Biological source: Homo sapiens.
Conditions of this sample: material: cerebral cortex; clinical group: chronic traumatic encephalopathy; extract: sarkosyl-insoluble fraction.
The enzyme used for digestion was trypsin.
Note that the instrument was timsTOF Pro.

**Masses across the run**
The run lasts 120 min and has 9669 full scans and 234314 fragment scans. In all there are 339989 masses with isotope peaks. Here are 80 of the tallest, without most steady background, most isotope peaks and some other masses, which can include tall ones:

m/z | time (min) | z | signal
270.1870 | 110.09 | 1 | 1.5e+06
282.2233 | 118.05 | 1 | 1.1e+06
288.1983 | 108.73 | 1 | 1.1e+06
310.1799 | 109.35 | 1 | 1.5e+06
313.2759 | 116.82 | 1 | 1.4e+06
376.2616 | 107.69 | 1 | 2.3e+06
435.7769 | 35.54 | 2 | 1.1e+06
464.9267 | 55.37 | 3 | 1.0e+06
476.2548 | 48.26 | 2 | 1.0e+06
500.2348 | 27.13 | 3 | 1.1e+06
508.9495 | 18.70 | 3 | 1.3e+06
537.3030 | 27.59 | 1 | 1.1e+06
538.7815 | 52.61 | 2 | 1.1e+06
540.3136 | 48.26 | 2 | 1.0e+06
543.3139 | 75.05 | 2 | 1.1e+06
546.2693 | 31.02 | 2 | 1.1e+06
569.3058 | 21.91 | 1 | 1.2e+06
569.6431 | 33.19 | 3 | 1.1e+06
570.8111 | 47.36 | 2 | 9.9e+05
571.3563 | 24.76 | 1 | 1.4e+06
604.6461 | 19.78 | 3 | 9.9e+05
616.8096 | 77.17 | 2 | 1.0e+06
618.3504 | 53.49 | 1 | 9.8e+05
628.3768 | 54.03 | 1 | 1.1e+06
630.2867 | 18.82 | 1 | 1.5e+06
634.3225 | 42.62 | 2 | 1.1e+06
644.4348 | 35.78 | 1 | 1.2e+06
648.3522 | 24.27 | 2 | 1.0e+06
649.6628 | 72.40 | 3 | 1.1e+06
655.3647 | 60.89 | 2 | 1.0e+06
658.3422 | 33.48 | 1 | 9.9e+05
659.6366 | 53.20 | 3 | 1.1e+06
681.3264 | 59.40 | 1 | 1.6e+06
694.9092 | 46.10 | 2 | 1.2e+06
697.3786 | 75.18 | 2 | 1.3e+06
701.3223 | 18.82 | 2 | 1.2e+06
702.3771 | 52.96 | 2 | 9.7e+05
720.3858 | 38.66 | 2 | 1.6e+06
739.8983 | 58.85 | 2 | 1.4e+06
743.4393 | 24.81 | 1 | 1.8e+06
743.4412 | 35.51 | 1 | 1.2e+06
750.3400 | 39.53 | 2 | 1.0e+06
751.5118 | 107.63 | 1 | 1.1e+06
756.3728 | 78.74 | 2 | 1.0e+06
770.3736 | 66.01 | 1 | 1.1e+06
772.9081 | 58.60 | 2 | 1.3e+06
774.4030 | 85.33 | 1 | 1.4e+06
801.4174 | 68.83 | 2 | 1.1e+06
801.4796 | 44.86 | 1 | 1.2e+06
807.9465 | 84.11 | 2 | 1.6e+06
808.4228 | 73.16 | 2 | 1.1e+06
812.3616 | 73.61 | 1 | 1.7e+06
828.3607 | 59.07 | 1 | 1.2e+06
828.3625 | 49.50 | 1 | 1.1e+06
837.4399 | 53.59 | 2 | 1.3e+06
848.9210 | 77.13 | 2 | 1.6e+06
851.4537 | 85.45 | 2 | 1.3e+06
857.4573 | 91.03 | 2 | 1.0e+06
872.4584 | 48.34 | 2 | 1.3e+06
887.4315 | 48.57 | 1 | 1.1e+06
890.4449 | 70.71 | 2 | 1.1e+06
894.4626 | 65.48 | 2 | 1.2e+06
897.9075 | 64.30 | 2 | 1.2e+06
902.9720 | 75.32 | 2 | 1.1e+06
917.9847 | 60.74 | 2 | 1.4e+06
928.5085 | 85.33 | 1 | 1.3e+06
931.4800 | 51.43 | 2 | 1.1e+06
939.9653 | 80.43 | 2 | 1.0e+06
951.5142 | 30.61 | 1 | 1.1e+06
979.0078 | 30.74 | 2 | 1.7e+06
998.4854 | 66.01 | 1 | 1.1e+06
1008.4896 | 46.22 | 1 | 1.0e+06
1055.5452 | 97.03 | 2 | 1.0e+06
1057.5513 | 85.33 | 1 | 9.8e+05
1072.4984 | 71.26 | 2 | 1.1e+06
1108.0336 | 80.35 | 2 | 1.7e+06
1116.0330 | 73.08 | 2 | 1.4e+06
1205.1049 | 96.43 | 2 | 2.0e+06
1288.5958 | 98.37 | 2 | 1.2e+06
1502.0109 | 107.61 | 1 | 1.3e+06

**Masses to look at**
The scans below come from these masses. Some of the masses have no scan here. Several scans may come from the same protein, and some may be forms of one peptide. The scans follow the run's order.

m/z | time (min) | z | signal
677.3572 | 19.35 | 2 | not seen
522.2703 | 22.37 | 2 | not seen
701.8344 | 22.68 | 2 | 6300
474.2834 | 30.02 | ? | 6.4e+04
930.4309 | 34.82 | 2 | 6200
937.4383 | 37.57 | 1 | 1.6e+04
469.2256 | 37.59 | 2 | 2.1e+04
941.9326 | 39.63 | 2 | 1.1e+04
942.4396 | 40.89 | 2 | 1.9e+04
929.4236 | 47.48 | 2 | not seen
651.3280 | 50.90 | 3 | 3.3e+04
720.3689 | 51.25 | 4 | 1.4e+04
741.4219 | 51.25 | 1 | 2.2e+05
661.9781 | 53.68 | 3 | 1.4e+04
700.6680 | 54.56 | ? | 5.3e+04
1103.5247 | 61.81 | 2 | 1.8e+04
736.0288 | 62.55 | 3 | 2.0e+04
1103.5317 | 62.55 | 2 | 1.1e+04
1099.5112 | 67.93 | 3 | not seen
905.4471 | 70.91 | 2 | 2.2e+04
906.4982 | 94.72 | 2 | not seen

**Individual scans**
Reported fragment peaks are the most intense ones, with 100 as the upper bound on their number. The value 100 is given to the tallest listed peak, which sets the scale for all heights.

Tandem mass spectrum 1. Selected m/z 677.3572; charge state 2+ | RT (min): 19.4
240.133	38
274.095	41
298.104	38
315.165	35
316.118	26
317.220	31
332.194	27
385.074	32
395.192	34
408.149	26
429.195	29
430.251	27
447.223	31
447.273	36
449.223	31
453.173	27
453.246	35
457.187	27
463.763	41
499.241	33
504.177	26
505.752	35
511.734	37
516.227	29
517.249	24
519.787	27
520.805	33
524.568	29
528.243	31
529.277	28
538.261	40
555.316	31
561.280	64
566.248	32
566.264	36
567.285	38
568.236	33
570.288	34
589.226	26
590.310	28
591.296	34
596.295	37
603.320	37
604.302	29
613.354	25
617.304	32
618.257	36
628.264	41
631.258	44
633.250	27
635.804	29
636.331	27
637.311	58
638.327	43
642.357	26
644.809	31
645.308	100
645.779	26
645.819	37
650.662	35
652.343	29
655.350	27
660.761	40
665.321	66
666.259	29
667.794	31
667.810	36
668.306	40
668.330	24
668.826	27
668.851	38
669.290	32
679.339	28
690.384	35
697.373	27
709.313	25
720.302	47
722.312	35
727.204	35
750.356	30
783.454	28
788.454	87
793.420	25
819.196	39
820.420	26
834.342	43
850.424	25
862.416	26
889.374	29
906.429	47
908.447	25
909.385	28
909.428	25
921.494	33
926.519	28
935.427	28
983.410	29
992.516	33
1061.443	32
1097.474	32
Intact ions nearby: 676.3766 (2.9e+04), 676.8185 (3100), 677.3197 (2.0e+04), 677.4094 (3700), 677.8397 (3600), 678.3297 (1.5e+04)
Call: DEALHVKN(deam)EAVK
Probability: 98%
Explained peaks:
298.10,b3-H2O
316.12,b3
317.22,y3
429.20,b4
538.26,a5
555.32,y10^2+
561.28,y5
566.26,b5
604.30,b11^2+
665.32,b6
668.85,prec-NH3^2+
788.45,y7
793.42,b7
908.45,b8

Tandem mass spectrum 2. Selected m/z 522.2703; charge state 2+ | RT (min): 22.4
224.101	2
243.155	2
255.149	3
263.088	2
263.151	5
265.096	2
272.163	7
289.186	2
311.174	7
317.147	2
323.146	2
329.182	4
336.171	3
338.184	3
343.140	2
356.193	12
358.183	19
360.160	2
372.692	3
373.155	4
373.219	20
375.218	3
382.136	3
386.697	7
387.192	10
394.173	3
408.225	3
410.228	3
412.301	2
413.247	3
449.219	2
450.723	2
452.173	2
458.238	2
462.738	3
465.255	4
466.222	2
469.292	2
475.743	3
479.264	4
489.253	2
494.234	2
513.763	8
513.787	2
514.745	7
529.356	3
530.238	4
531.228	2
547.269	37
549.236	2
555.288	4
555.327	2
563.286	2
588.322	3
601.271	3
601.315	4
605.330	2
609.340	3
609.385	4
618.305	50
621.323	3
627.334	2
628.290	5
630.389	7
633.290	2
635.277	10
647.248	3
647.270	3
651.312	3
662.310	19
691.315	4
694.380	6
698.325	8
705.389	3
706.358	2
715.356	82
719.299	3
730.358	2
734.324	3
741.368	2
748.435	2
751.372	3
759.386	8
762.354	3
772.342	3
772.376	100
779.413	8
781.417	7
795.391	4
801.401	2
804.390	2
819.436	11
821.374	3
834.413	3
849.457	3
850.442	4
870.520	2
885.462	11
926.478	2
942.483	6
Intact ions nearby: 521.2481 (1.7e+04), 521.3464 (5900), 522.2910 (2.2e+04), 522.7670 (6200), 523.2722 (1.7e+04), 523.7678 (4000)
Call: TGLGPAC(pam)PTR
Probability: 99%
Explained peaks:
272.16,b3
311.17,b4-H2O
329.18,b4
356.19,y3-NH3
358.18,y6^2+
373.16,internal-C(pam)PT
373.22,y3
386.70,y7^2+
408.23,b5-H2O
462.74,y9-H2O^2+
479.26,b6-H2O
530.24,y4-NH3
547.27,y4
601.27,y5-NH3
618.31,y5
698.33,y6-NH3
715.36,y6
772.38,y7
885.46,y8
942.48,y9

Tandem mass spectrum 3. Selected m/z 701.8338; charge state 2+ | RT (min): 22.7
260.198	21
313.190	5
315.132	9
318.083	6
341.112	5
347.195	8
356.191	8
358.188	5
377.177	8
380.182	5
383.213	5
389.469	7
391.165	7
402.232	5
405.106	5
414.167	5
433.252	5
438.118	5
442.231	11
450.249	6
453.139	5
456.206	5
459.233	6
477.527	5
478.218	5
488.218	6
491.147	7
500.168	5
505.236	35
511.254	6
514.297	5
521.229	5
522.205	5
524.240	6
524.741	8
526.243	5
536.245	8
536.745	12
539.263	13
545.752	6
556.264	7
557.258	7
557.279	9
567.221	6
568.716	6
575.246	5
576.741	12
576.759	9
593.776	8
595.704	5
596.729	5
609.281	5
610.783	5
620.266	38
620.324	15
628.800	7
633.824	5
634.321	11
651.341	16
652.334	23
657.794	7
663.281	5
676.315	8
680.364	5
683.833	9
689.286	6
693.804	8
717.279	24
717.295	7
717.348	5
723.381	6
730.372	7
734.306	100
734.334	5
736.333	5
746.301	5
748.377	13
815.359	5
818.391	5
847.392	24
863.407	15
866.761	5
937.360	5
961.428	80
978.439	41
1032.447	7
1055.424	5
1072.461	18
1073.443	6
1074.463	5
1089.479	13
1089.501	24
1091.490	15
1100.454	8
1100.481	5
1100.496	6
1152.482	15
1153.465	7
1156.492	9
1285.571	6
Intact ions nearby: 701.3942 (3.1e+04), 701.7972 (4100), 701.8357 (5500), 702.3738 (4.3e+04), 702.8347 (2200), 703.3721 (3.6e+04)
Call: unidentified

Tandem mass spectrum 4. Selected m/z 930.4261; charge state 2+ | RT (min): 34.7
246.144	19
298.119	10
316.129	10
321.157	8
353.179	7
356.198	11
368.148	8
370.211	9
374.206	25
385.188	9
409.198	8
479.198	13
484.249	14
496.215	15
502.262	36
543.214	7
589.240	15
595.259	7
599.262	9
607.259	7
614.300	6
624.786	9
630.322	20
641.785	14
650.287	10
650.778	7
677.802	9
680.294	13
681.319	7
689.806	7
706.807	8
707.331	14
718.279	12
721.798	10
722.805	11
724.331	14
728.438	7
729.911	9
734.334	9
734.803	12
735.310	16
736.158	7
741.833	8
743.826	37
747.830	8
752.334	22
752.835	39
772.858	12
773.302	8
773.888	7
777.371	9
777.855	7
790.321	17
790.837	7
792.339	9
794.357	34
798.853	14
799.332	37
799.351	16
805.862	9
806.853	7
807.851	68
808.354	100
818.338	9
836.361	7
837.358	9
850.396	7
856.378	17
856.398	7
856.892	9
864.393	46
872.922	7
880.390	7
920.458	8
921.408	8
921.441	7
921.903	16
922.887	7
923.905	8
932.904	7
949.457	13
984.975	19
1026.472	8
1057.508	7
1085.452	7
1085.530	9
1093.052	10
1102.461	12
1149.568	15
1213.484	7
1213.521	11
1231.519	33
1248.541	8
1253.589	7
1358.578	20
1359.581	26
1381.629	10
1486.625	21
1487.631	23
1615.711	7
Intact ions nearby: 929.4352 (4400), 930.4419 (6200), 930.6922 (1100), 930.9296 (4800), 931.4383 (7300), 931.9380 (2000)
Call: EWYQQTHEQQQQLN
Probability: 99%
Explained peaks:
246.14,y2
298.12,b2-H2O
316.13,b2
370.21,internal-QQL
374.21,y3
479.20,b3
484.25,y4-H2O
496.22,internal-QTHE
502.26,y4
543.21,b8-NH3^2+
589.24,b4-H2O
607.26,b4
630.32,y5
718.28,b5-NH3
735.31,b5
743.83,b11^2+
772.86,y12^2+
798.85,b12-H2O^2+
799.33,b12-NH3^2+
799.35,b12-H2O^2+ iso1
807.85,b12^2+
808.35,b12^2+ iso1
836.36,b6
856.89,y13-H2O^2+
864.39,b13^2+
921.41,prec-H2O^2+
921.90,prec-NH3^2+
1102.46,b8
1213.48,b9-NH3
1253.59,y10
1358.58,b10
1359.58,b10 iso1
1486.63,b11
1487.63,b11 iso1

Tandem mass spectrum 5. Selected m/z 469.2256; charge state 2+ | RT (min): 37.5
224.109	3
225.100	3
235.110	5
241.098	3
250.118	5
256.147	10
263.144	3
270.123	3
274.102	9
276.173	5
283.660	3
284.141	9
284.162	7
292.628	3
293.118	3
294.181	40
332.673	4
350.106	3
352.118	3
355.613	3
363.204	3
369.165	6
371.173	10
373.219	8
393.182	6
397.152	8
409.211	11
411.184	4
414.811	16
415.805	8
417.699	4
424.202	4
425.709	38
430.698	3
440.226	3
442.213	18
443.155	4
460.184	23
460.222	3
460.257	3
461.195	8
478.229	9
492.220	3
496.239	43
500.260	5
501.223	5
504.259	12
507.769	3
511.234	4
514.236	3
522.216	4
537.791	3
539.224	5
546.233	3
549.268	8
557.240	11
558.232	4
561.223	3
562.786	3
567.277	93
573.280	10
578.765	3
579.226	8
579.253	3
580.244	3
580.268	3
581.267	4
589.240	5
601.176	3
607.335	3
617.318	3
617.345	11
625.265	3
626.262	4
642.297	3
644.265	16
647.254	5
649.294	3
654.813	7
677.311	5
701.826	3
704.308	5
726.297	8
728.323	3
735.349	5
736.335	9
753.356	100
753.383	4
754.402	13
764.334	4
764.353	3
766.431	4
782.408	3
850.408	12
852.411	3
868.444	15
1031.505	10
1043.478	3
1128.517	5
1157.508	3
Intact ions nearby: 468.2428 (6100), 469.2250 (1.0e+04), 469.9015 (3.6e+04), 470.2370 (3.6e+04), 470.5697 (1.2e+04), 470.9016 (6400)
Call: SPWASDFK
Probability: 99%
Explained peaks:
274.10,internal-ASD
276.17,y2-H2O
284.14,y5^2+
294.18,y2
371.17,b3
409.21,y3
424.20,b4-H2O
425.71,y7^2+
442.21,b4
460.18,internal-WASD
460.22,prec-H2O^2+
478.23,y4-H2O
496.24,y4
511.23,b5-H2O
549.27,y5-H2O
567.28,y5
626.26,b6-H2O
644.27,b6
704.31,internal-PWASDF
735.35,y6-H2O
736.34,y6-NH3
753.36,y6
850.41,y7

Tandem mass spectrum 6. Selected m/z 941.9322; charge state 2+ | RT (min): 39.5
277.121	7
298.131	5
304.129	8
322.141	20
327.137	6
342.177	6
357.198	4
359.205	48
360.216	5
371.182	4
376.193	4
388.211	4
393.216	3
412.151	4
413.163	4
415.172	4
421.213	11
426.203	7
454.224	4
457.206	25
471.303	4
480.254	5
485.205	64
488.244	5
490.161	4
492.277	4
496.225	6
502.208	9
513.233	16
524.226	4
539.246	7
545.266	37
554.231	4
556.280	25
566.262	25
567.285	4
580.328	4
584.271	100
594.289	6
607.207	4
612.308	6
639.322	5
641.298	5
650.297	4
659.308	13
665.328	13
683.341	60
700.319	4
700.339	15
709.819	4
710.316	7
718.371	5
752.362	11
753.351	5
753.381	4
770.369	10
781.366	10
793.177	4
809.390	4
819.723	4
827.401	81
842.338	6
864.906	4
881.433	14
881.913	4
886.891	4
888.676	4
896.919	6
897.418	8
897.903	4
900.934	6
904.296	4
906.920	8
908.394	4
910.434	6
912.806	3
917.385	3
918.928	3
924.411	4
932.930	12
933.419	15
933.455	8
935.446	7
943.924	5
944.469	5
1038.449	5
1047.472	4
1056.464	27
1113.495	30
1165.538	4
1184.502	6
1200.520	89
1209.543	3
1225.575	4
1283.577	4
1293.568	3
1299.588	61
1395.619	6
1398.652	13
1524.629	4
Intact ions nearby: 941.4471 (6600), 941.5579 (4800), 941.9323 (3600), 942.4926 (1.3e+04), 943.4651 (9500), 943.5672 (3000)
Call: ASYYVVSGNDPANGEPSR
Probability: 99%
Explained peaks:
304.13,b3-H2O
322.14,b3
327.14,internal-YY
342.18,y3-NH3
359.21,y3
426.20,internal-YYV
457.21,a4
485.21,b4
488.24,y4
513.23,internal-SYYV
545.27,y5
556.28,a5
566.26,b5-H2O
584.27,b5
641.30,y6-H2O
650.30,y13^2+
659.31,y6
665.33,b6-H2O
683.34,b6
752.36,b7-H2O
770.37,b7
781.37,y15^2+
809.39,b8-H2O
827.40,b8
897.42,y17-H2O^2+
897.90,y17-NH3^2+
924.41,b9-NH3
932.93,prec-H2O^2+
933.42,prec-NH3^2+
1038.45,b10-H2O
1056.46,b10
1113.50,y11
1200.52,y12
1299.59,y13
1395.62,b14
1398.65,y14

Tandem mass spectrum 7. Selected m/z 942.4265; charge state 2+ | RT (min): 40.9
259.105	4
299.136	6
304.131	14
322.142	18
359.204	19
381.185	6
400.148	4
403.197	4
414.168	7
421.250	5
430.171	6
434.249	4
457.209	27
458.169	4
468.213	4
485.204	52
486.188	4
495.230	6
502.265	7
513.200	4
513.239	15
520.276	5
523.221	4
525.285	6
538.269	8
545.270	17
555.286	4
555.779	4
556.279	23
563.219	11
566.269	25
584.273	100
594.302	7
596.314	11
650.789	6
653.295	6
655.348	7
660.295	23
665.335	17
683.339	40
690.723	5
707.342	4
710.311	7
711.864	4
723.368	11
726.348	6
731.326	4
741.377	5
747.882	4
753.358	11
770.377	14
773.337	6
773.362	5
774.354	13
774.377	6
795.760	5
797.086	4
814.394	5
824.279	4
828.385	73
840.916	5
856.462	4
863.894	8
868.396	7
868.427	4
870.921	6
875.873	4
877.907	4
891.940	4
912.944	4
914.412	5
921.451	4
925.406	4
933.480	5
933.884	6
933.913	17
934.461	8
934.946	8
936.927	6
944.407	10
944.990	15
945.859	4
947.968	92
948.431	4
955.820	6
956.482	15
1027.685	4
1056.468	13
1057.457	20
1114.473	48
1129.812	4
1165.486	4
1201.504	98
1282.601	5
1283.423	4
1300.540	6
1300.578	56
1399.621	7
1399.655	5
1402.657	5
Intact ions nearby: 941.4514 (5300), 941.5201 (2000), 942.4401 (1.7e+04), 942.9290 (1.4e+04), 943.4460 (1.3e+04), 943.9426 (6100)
Compared with scan 6, this peptide measures about 0.99 Da heavier. Recurring here: that scan's b3, b4, b5, b6, b7, b10, y3 and y5. Shifted by that mass, divided by the ion's charge: that scan's y6 to 660.30, y11 to 1114.47, y12 to 1201.50, y13 to 1300.58, y13^2+ to 650.79.
Call: ASYYVVSGNDPAN(deam)GEPSR
Probability: 99%
Explained peaks:
259.11,internal-SGN
304.13,b3-H2O
322.14,b3
359.20,y3
414.17,internal-SYY
457.21,a4
485.20,b4
513.24,internal-SYYV
545.27,y5
556.28,a5
566.27,b5-H2O
584.27,b5
650.79,y13^2+
655.35,a6
660.30,y6
665.34,b6-H2O
683.34,b6
731.33,y7
770.38,b7
773.34,y15-NH3^2+
828.39,y8
925.41,y9-H2O
933.91,prec-NH3^2+
1056.47,b10
1057.46,y10
1114.47,y11
1201.50,y12
1300.58,y13
1399.66,y14

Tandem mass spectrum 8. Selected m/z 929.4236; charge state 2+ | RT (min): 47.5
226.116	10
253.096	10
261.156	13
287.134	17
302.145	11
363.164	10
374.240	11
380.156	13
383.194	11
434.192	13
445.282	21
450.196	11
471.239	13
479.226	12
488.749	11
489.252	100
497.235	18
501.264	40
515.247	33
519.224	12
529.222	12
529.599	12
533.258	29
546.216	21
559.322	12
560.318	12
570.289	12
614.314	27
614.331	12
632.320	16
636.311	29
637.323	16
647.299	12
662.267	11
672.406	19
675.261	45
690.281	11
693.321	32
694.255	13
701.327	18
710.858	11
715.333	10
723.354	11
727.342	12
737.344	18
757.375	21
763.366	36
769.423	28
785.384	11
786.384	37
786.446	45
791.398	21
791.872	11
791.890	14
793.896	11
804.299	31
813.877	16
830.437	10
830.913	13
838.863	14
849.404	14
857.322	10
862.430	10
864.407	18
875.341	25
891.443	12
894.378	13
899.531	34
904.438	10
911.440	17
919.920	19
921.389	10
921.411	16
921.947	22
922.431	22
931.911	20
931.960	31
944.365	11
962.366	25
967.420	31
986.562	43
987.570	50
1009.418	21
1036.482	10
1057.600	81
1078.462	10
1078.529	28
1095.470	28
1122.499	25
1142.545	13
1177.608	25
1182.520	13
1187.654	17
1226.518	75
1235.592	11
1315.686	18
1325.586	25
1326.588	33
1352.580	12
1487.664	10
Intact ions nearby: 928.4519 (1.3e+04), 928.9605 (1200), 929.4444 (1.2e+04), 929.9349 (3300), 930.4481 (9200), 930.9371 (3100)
Call: ASSSTVVMQDESFPAC(pam)K
Probability: 99%
Explained peaks:
434.19,b5
471.24,y4-H2O
489.25,y4
515.25,b6-H2O
533.26,b6
614.31,b7-H2O
632.32,b7
636.31,y5
723.35,y6
763.37,b8
967.42,y8
1078.46,y9-NH3
1095.47,y9
1226.52,y10
1325.59,y11
1326.59,y11 iso1
1352.58,b13-NH3

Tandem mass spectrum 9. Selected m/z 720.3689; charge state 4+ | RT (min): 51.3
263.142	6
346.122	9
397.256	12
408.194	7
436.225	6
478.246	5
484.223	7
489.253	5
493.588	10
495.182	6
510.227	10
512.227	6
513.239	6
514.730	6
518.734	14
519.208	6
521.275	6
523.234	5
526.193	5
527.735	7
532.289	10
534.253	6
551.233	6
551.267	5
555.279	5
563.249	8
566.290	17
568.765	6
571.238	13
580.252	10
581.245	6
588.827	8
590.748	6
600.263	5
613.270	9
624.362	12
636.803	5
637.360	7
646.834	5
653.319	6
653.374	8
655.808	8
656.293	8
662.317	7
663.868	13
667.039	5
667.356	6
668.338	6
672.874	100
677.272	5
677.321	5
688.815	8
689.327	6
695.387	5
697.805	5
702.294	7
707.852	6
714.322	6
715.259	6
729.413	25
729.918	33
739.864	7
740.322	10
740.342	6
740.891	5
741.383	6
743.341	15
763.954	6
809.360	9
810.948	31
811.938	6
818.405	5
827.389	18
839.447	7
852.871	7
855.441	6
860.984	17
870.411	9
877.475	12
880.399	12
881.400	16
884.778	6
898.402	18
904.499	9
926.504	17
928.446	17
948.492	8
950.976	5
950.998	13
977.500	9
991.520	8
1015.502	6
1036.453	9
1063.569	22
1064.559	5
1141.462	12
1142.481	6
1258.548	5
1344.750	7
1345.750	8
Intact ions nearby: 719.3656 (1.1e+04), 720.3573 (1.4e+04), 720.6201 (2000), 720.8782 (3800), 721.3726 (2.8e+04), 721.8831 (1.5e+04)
Call: VETVHC(pam)SAC(pam)SVYIPALHSSVQQHLK
Probability: 99%
Explained peaks:
397.26,y3
512.23,internal-TVHC(pam)
527.74,b9-H2O^2+
532.29,y9^2+
566.29,b5
571.24,b10-H2O^2+
580.25,b10^2+
588.83,y10^2+
653.37,y5
663.87,y12-H2O^2+
672.87,y12^2+
702.29,b12-H2O^2+
729.41,y13^2+
729.92,y13^2+ iso1
740.34,b6
809.36,b7-H2O
810.95,y14^2+
870.41,a8
880.40,b8-H2O
898.40,b8
926.50,y8
1063.57,y9
1141.46,b10-H2O
1258.55,b11
1344.75,y12
1345.75,y12 iso1

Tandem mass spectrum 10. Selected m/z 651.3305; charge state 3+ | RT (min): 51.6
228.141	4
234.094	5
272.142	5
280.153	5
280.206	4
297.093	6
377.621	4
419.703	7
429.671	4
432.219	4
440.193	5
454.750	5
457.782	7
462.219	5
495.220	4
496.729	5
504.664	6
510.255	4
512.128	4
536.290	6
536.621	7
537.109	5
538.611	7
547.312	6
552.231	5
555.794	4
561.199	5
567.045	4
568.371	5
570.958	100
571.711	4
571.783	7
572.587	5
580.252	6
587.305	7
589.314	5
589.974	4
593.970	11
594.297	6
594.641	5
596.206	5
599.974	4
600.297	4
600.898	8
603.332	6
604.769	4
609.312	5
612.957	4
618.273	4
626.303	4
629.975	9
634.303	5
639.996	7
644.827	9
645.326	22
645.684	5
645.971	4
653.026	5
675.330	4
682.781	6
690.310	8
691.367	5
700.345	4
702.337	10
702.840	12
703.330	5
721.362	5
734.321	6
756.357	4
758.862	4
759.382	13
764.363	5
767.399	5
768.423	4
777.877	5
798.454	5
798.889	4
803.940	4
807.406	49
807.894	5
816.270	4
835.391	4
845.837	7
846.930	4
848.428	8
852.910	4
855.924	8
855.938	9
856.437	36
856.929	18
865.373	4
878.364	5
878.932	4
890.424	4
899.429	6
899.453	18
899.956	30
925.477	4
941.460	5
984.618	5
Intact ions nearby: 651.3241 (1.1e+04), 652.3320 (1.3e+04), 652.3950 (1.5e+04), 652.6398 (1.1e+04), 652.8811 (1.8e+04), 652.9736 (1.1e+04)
Call: GPSPPLN(deam)GNILSC(pam)SPDRR
Probability: 60%
Not ruled out: GPSPPLNGN(deam)ILSC(pam)SPDRR, 15%
Positional isomers that this scan does not fully resolve.
Explained peaks, assuming the first:
570.96,y15^3+
599.97,y16^3+
644.83,y11^2+
645.33,prec-H2O^3+
702.34,y12^2+
702.84,y12^2+ iso1
703.33,b8-H2O
721.36,b8
798.89,y14-NH3^2+
807.41,y14^2+
835.39,b9
846.93,y15-H2O^2+
855.94,y15^2+
899.45,y16^2+
899.96,y16^2+ iso1

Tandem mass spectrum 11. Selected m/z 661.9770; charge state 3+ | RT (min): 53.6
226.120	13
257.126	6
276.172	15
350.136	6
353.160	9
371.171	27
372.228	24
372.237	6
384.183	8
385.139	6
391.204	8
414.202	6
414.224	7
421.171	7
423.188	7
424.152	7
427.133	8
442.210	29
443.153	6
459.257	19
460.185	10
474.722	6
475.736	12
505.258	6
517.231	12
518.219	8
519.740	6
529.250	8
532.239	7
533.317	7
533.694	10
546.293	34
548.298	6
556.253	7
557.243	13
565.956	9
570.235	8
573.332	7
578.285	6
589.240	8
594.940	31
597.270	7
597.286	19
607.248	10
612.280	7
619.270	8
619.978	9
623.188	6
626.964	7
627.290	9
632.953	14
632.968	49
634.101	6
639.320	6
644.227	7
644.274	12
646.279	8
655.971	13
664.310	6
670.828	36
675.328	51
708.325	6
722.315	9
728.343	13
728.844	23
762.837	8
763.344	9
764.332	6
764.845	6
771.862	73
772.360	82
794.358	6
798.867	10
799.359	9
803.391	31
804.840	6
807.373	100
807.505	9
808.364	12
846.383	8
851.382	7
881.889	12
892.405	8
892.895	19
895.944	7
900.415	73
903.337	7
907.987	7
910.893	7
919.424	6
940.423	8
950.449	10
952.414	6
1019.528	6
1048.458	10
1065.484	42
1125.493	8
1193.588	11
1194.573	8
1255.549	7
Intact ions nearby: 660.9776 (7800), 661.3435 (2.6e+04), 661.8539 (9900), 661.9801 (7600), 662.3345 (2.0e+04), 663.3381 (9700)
Relative to scan 5, the neutral mass is about 1046.47 Da heavier. The peaks in common include scan 5's b3, b4 and b6. Moved by the same mass, divided by the ion's charge: that scan's y5^2+ to 807.37 (y14^2+ here).
Call: SPWASDFKDFQESSPQK
Probability: 99%
Explained peaks:
226.12,internal-PQ
276.17,internal-FK
350.14,internal-SDF
353.16,b3-H2O
371.17,b3
372.23,y3
421.17,internal-ASDF
442.21,b4
459.26,y4
460.19,internal-WASD
475.74,y8^2+
529.25,b5
546.29,y5
597.29,y10^2+
632.97,y16^3+
644.27,b6
646.28,b11-H2O^2+
655.97,prec-H2O^3+
670.83,y11^2+
675.33,y6
728.34,y12^2+
762.84,y13-H2O^2+
763.34,b13^2+
771.86,y13^2+
772.36,y13^2+ iso1
798.87,y14-NH3^2+
803.39,y7
807.37,y14^2+
846.38,b15-H2O^2+
900.42,y15^2+
910.89,b16-NH3^2+
919.42,b8
940.42,y16-NH3^2+
950.45,y8
1048.46,y9-NH3
1065.48,y9
1193.59,y10

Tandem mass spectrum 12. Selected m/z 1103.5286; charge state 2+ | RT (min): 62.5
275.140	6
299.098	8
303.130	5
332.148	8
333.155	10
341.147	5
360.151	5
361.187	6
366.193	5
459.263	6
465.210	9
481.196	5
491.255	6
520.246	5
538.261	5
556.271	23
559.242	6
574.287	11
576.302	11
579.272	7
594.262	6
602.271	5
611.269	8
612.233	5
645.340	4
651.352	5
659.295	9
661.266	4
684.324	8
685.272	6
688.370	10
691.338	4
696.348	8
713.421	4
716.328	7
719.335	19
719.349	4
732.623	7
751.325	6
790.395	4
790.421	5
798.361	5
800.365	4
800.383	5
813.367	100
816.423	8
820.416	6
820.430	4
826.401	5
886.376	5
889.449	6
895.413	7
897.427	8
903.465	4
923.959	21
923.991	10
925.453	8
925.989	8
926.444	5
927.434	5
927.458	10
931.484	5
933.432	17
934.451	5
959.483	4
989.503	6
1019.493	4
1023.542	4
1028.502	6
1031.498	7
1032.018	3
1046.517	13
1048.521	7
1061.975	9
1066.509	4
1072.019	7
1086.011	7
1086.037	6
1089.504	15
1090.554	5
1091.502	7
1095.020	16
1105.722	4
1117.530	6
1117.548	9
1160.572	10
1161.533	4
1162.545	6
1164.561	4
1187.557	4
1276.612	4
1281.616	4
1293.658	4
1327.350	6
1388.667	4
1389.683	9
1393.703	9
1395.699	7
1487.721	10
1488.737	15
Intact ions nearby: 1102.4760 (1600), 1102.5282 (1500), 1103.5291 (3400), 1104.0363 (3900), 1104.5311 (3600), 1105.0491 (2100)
Call: GSSGAPVYVDLAYIPNHC(pam)SGK
Probability: 99%
Explained peaks:
303.13,internal-SSGA
360.15,b5
459.26,internal-PVYV
465.21,y4
538.26,b7-H2O
556.27,b7
574.29,internal-PVYVD
602.27,y5
691.34,a8
716.33,y6
719.34,b8
800.38,b9-H2O
813.37,y7
923.96,y16^2+
926.44,y8
933.43,b10
959.48,y17^2+
1028.50,b11-H2O
1031.50,y19^2+
1046.52,b11
1066.51,y20-NH3^2+
1089.50,y9
1095.02,prec-NH3^2+
1117.55,b12
1160.57,y10
1388.67,y12
1393.70,b14
1487.72,y13
1488.74,y13 iso1

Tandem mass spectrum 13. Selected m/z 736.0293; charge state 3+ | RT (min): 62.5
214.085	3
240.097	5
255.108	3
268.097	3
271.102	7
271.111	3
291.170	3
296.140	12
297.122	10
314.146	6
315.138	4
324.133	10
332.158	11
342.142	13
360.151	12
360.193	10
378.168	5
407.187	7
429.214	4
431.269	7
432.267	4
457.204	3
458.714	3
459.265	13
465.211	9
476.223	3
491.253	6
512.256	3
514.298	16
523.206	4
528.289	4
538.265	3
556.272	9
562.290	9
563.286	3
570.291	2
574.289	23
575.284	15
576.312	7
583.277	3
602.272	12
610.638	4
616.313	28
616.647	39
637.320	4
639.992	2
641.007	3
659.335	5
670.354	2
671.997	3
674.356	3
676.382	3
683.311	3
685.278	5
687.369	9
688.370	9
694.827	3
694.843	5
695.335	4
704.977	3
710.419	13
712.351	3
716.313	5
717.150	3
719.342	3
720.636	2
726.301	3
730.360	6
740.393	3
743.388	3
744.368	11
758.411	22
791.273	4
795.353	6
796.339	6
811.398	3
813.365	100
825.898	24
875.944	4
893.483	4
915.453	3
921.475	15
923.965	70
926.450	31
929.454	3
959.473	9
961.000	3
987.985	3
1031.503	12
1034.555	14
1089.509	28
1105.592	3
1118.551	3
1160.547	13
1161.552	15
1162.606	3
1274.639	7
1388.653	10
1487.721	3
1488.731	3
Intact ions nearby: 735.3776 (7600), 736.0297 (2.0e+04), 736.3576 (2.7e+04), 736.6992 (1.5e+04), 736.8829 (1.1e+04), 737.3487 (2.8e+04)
The same neutral mass as scan 12, in a different charge state and at about the same time. Shared peaks include scan 12's y8, y9, y10, y12, y13, y16^2+, y17^2+ and y19^2+.
Call: GSSGAPVYVDLAYIPNHC(pam)SGK
Probability: 99%
Explained peaks:
214.09,b3-H2O
271.10,b4-H2O
332.16,a5
342.14,b5-H2O
360.15,b5
360.19,internal-PVY
378.17,internal-YVD
407.19,y7^2+
457.20,b6
465.21,y4
523.21,internal-PNHC(pam)
538.27,b7-H2O
556.27,b7
574.29,internal-PVYVD
602.27,y5
637.32,y11^2+
687.37,internal-PVYVDL
694.83,y12^2+
695.34,y12^2+ iso1
716.31,y6
719.34,b8
744.37,y13^2+
795.35,y7-H2O
796.34,y7-NH3
813.37,y7
825.90,y14^2+
915.45,y16-NH3^2+
923.97,y16^2+
926.45,y8
959.47,y17^2+
987.99,y18^2+
1031.50,y19^2+
1089.51,y9
1160.55,y10
1161.55,y10 iso1
1388.65,y12
1487.72,y13
1488.73,y13 iso1

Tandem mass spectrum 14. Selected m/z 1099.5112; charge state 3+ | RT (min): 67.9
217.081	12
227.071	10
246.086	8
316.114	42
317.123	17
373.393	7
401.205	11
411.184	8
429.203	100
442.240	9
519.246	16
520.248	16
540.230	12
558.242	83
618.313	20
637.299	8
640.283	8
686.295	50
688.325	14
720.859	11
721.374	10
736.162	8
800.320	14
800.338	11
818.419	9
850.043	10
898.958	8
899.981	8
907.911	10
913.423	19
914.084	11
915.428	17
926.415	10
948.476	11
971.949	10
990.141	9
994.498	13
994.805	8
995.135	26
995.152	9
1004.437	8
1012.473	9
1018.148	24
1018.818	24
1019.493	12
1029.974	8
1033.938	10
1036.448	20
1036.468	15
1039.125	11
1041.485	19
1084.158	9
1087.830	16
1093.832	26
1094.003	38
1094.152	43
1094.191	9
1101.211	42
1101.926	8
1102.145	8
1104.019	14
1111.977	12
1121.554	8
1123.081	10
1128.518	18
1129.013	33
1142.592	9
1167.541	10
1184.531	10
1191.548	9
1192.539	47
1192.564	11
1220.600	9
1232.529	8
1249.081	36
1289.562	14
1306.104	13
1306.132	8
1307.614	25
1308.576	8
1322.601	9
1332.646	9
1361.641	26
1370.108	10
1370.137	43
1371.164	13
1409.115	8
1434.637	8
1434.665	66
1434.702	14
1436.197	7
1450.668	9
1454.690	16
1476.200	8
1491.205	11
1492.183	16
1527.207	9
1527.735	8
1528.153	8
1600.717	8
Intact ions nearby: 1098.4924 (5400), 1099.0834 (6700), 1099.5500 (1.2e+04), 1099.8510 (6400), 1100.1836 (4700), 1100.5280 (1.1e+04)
Call: DEALEQNIQALEEN(deam)HQTQEQESLVQEDK
Probability: 50%
Not ruled out: DEALEQNIQALEENHQ(deam)TQEQESLVQEDK, 15%; DEALEQNIQALEENHQTQ(deam)EQESLVQEDK, 10%; DEALEQNIQALEENHQTQEQ(deam)ESLVQEDK, 10%
Positional isomers that this scan does not fully resolve.
Explained peaks, assuming the first:
217.08,a2
316.11,b3
401.21,y7-NH3^2+
411.18,b4-H2O
429.20,b4
519.25,y4
540.23,b5-H2O
558.24,b5
618.31,y5
686.30,b6
800.34,b7
818.42,y7
913.42,b8
971.95,y16^2+
1018.15,y26^3+
1036.45,y17^2+
1041.49,b9
1093.83,prec-NH3^3+
1128.52,y19^2+
1129.01,y19^2+ iso1
1192.54,y20^2+
1249.08,y21^2+
1306.10,y22^2+
1332.65,y11
1361.64,y23-NH3^2+
1370.14,y23^2+
1434.67,y24^2+
1491.21,y25^2+

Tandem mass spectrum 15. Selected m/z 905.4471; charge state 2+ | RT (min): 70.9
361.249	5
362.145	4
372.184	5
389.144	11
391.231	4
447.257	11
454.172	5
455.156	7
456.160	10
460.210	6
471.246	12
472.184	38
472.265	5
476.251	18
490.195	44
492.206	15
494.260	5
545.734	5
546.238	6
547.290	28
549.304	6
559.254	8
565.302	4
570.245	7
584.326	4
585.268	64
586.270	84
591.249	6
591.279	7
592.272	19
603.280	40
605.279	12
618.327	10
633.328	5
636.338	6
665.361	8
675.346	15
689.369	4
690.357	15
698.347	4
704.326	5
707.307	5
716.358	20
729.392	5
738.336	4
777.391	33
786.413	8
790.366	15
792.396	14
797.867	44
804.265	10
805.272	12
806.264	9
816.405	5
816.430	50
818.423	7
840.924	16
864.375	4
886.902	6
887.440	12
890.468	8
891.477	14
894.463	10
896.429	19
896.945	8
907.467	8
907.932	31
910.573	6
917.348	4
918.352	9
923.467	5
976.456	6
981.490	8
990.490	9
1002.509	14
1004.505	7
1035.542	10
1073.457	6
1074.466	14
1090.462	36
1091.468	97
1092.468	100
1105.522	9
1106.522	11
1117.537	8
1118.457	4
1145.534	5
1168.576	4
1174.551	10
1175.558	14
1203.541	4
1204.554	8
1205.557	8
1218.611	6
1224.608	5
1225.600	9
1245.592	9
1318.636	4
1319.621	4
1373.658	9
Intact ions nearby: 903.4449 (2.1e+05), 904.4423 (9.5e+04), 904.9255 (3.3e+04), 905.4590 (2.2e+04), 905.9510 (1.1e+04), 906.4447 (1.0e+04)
Call: EPPLGAAGDWPPC(pam)LSTK
Probability: 99%
Explained peaks:
476.25,b5-H2O
494.26,b5
547.29,b6-H2O
565.30,b6
618.33,b7-H2O
636.34,b7
675.35,b8-H2O
790.37,b9-H2O
792.40,y15^2+
816.43,y7
840.92,y16^2+
896.43,prec-H2O^2+
896.95,prec-NH3^2+
976.46,b10-H2O
1002.51,y8
1117.54,y9
1174.55,y10
1175.56,y10 iso1
1245.59,y11
1373.66,y13
Likely co-fragmented peptide: ASSDVMLNGFGGDAPTLR [z=2] - b6 591.25, b7 704.33, y7 729.39, y8 786.41

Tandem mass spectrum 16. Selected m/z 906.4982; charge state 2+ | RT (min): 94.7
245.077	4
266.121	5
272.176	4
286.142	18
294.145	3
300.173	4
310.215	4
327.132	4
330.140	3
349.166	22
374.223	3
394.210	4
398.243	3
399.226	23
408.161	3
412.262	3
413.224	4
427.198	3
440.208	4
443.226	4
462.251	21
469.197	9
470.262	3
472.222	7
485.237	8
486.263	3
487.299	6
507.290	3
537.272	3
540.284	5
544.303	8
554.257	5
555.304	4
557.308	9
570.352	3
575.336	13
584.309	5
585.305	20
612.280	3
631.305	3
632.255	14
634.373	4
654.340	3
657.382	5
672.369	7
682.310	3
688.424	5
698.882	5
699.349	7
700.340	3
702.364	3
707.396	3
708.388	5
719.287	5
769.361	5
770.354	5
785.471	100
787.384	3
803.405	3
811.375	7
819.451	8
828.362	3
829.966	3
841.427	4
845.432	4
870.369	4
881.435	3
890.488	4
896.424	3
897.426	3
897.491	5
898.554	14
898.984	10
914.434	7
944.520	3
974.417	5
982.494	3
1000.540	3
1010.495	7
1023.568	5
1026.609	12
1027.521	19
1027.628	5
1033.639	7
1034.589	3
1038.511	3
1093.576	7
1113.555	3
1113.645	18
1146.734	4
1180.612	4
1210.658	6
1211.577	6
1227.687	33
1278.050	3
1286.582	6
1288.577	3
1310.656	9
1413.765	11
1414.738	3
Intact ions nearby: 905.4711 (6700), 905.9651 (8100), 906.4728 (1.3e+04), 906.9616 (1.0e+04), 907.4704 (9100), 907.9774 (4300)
Call: ADVLWNSQIPLLIC(pam)R
Probability: 99%
Explained peaks:
272.18,internal-LW-CO
286.14,b3
300.17,internal-LW
330.14,internal-NSQ
349.17,y2
399.23,b4
443.23,internal-NSQI
462.25,y3
557.31,a5
575.34,y4
585.31,b5
682.31,b6-NH3
688.42,y5
698.88,y11-NH3^2+
699.35,b6
707.40,y11^2+
769.36,b7-NH3
785.47,y6
896.42,b8-H2O
897.43,b8-NH3
897.49,prec-H2O^2+
898.55,y7
914.43,b8
1010.50,b9-NH3
1026.61,y8
1027.52,b9
1113.65,y9
1210.66,y10-NH3
1227.69,y10
1413.77,y11

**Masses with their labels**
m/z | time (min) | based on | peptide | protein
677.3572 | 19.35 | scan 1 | DEALHVKN(deam)EAVK | MAP1A
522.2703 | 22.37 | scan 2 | TGLGPAC(pam)PTR | MAP1A
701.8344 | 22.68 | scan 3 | unassigned | -
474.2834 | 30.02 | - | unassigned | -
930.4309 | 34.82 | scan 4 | EWYQQTHEQQQQLN | MAP1A
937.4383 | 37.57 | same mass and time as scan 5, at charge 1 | SPWASDFK | MAP1A
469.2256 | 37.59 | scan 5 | SPWASDFK | MAP1A
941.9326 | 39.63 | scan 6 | ASYYVVSGNDPANGEPSR | MAP1A
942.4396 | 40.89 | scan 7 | ASYYVVSGNDPAN(deam)GEPSR | MAP1A
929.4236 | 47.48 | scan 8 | ASSSTVVMQDESFPAC(pam)K | MAP1A (or a close relative)
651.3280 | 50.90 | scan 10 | GPSPPLN(deam)GNILSC(pam)SPDRR (uncertain) | MAP1A, if the peptide is right
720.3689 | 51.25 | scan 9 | VETVHC(pam)SAC(pam)SVYIPALHSSVQQHLK | ZNF326
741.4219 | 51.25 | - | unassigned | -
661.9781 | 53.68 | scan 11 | SPWASDFKDFQESSPQK | MAP1A
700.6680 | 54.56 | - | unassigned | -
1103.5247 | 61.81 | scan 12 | GSSGAPVYVDLAYIPNHC(pam)SGK | MAP1A
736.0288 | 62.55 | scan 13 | GSSGAPVYVDLAYIPNHC(pam)SGK | MAP1A
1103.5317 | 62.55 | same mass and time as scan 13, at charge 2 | GSSGAPVYVDLAYIPNHC(pam)SGK | MAP1A
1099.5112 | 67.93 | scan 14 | DEALEQNIQALEEN(deam)HQTQEQESLVQEDK (site uncertain) | MAP1A
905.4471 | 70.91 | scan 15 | EPPLGAAGDWPPC(pam)LSTK | MAP1A
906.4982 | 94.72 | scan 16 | ADVLWNSQIPLLIC(pam)R | NAE1

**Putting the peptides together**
- Scans 1, 2, 4, 5, 6, 7, 8, 11, 12, 13, 14 and 15: 10 peptides of Microtubule-associated protein 1A (MAP1A, P78559). These scans cover residues 1391-1402, 1562-1589, 1749-1765, 1977-2003, 2685-2705, 2717-2734, 2766-2779 and 2784-2800 of its 2803 residues. 1 of the peptides could also come from a close relative. Scan 10 may belong here too.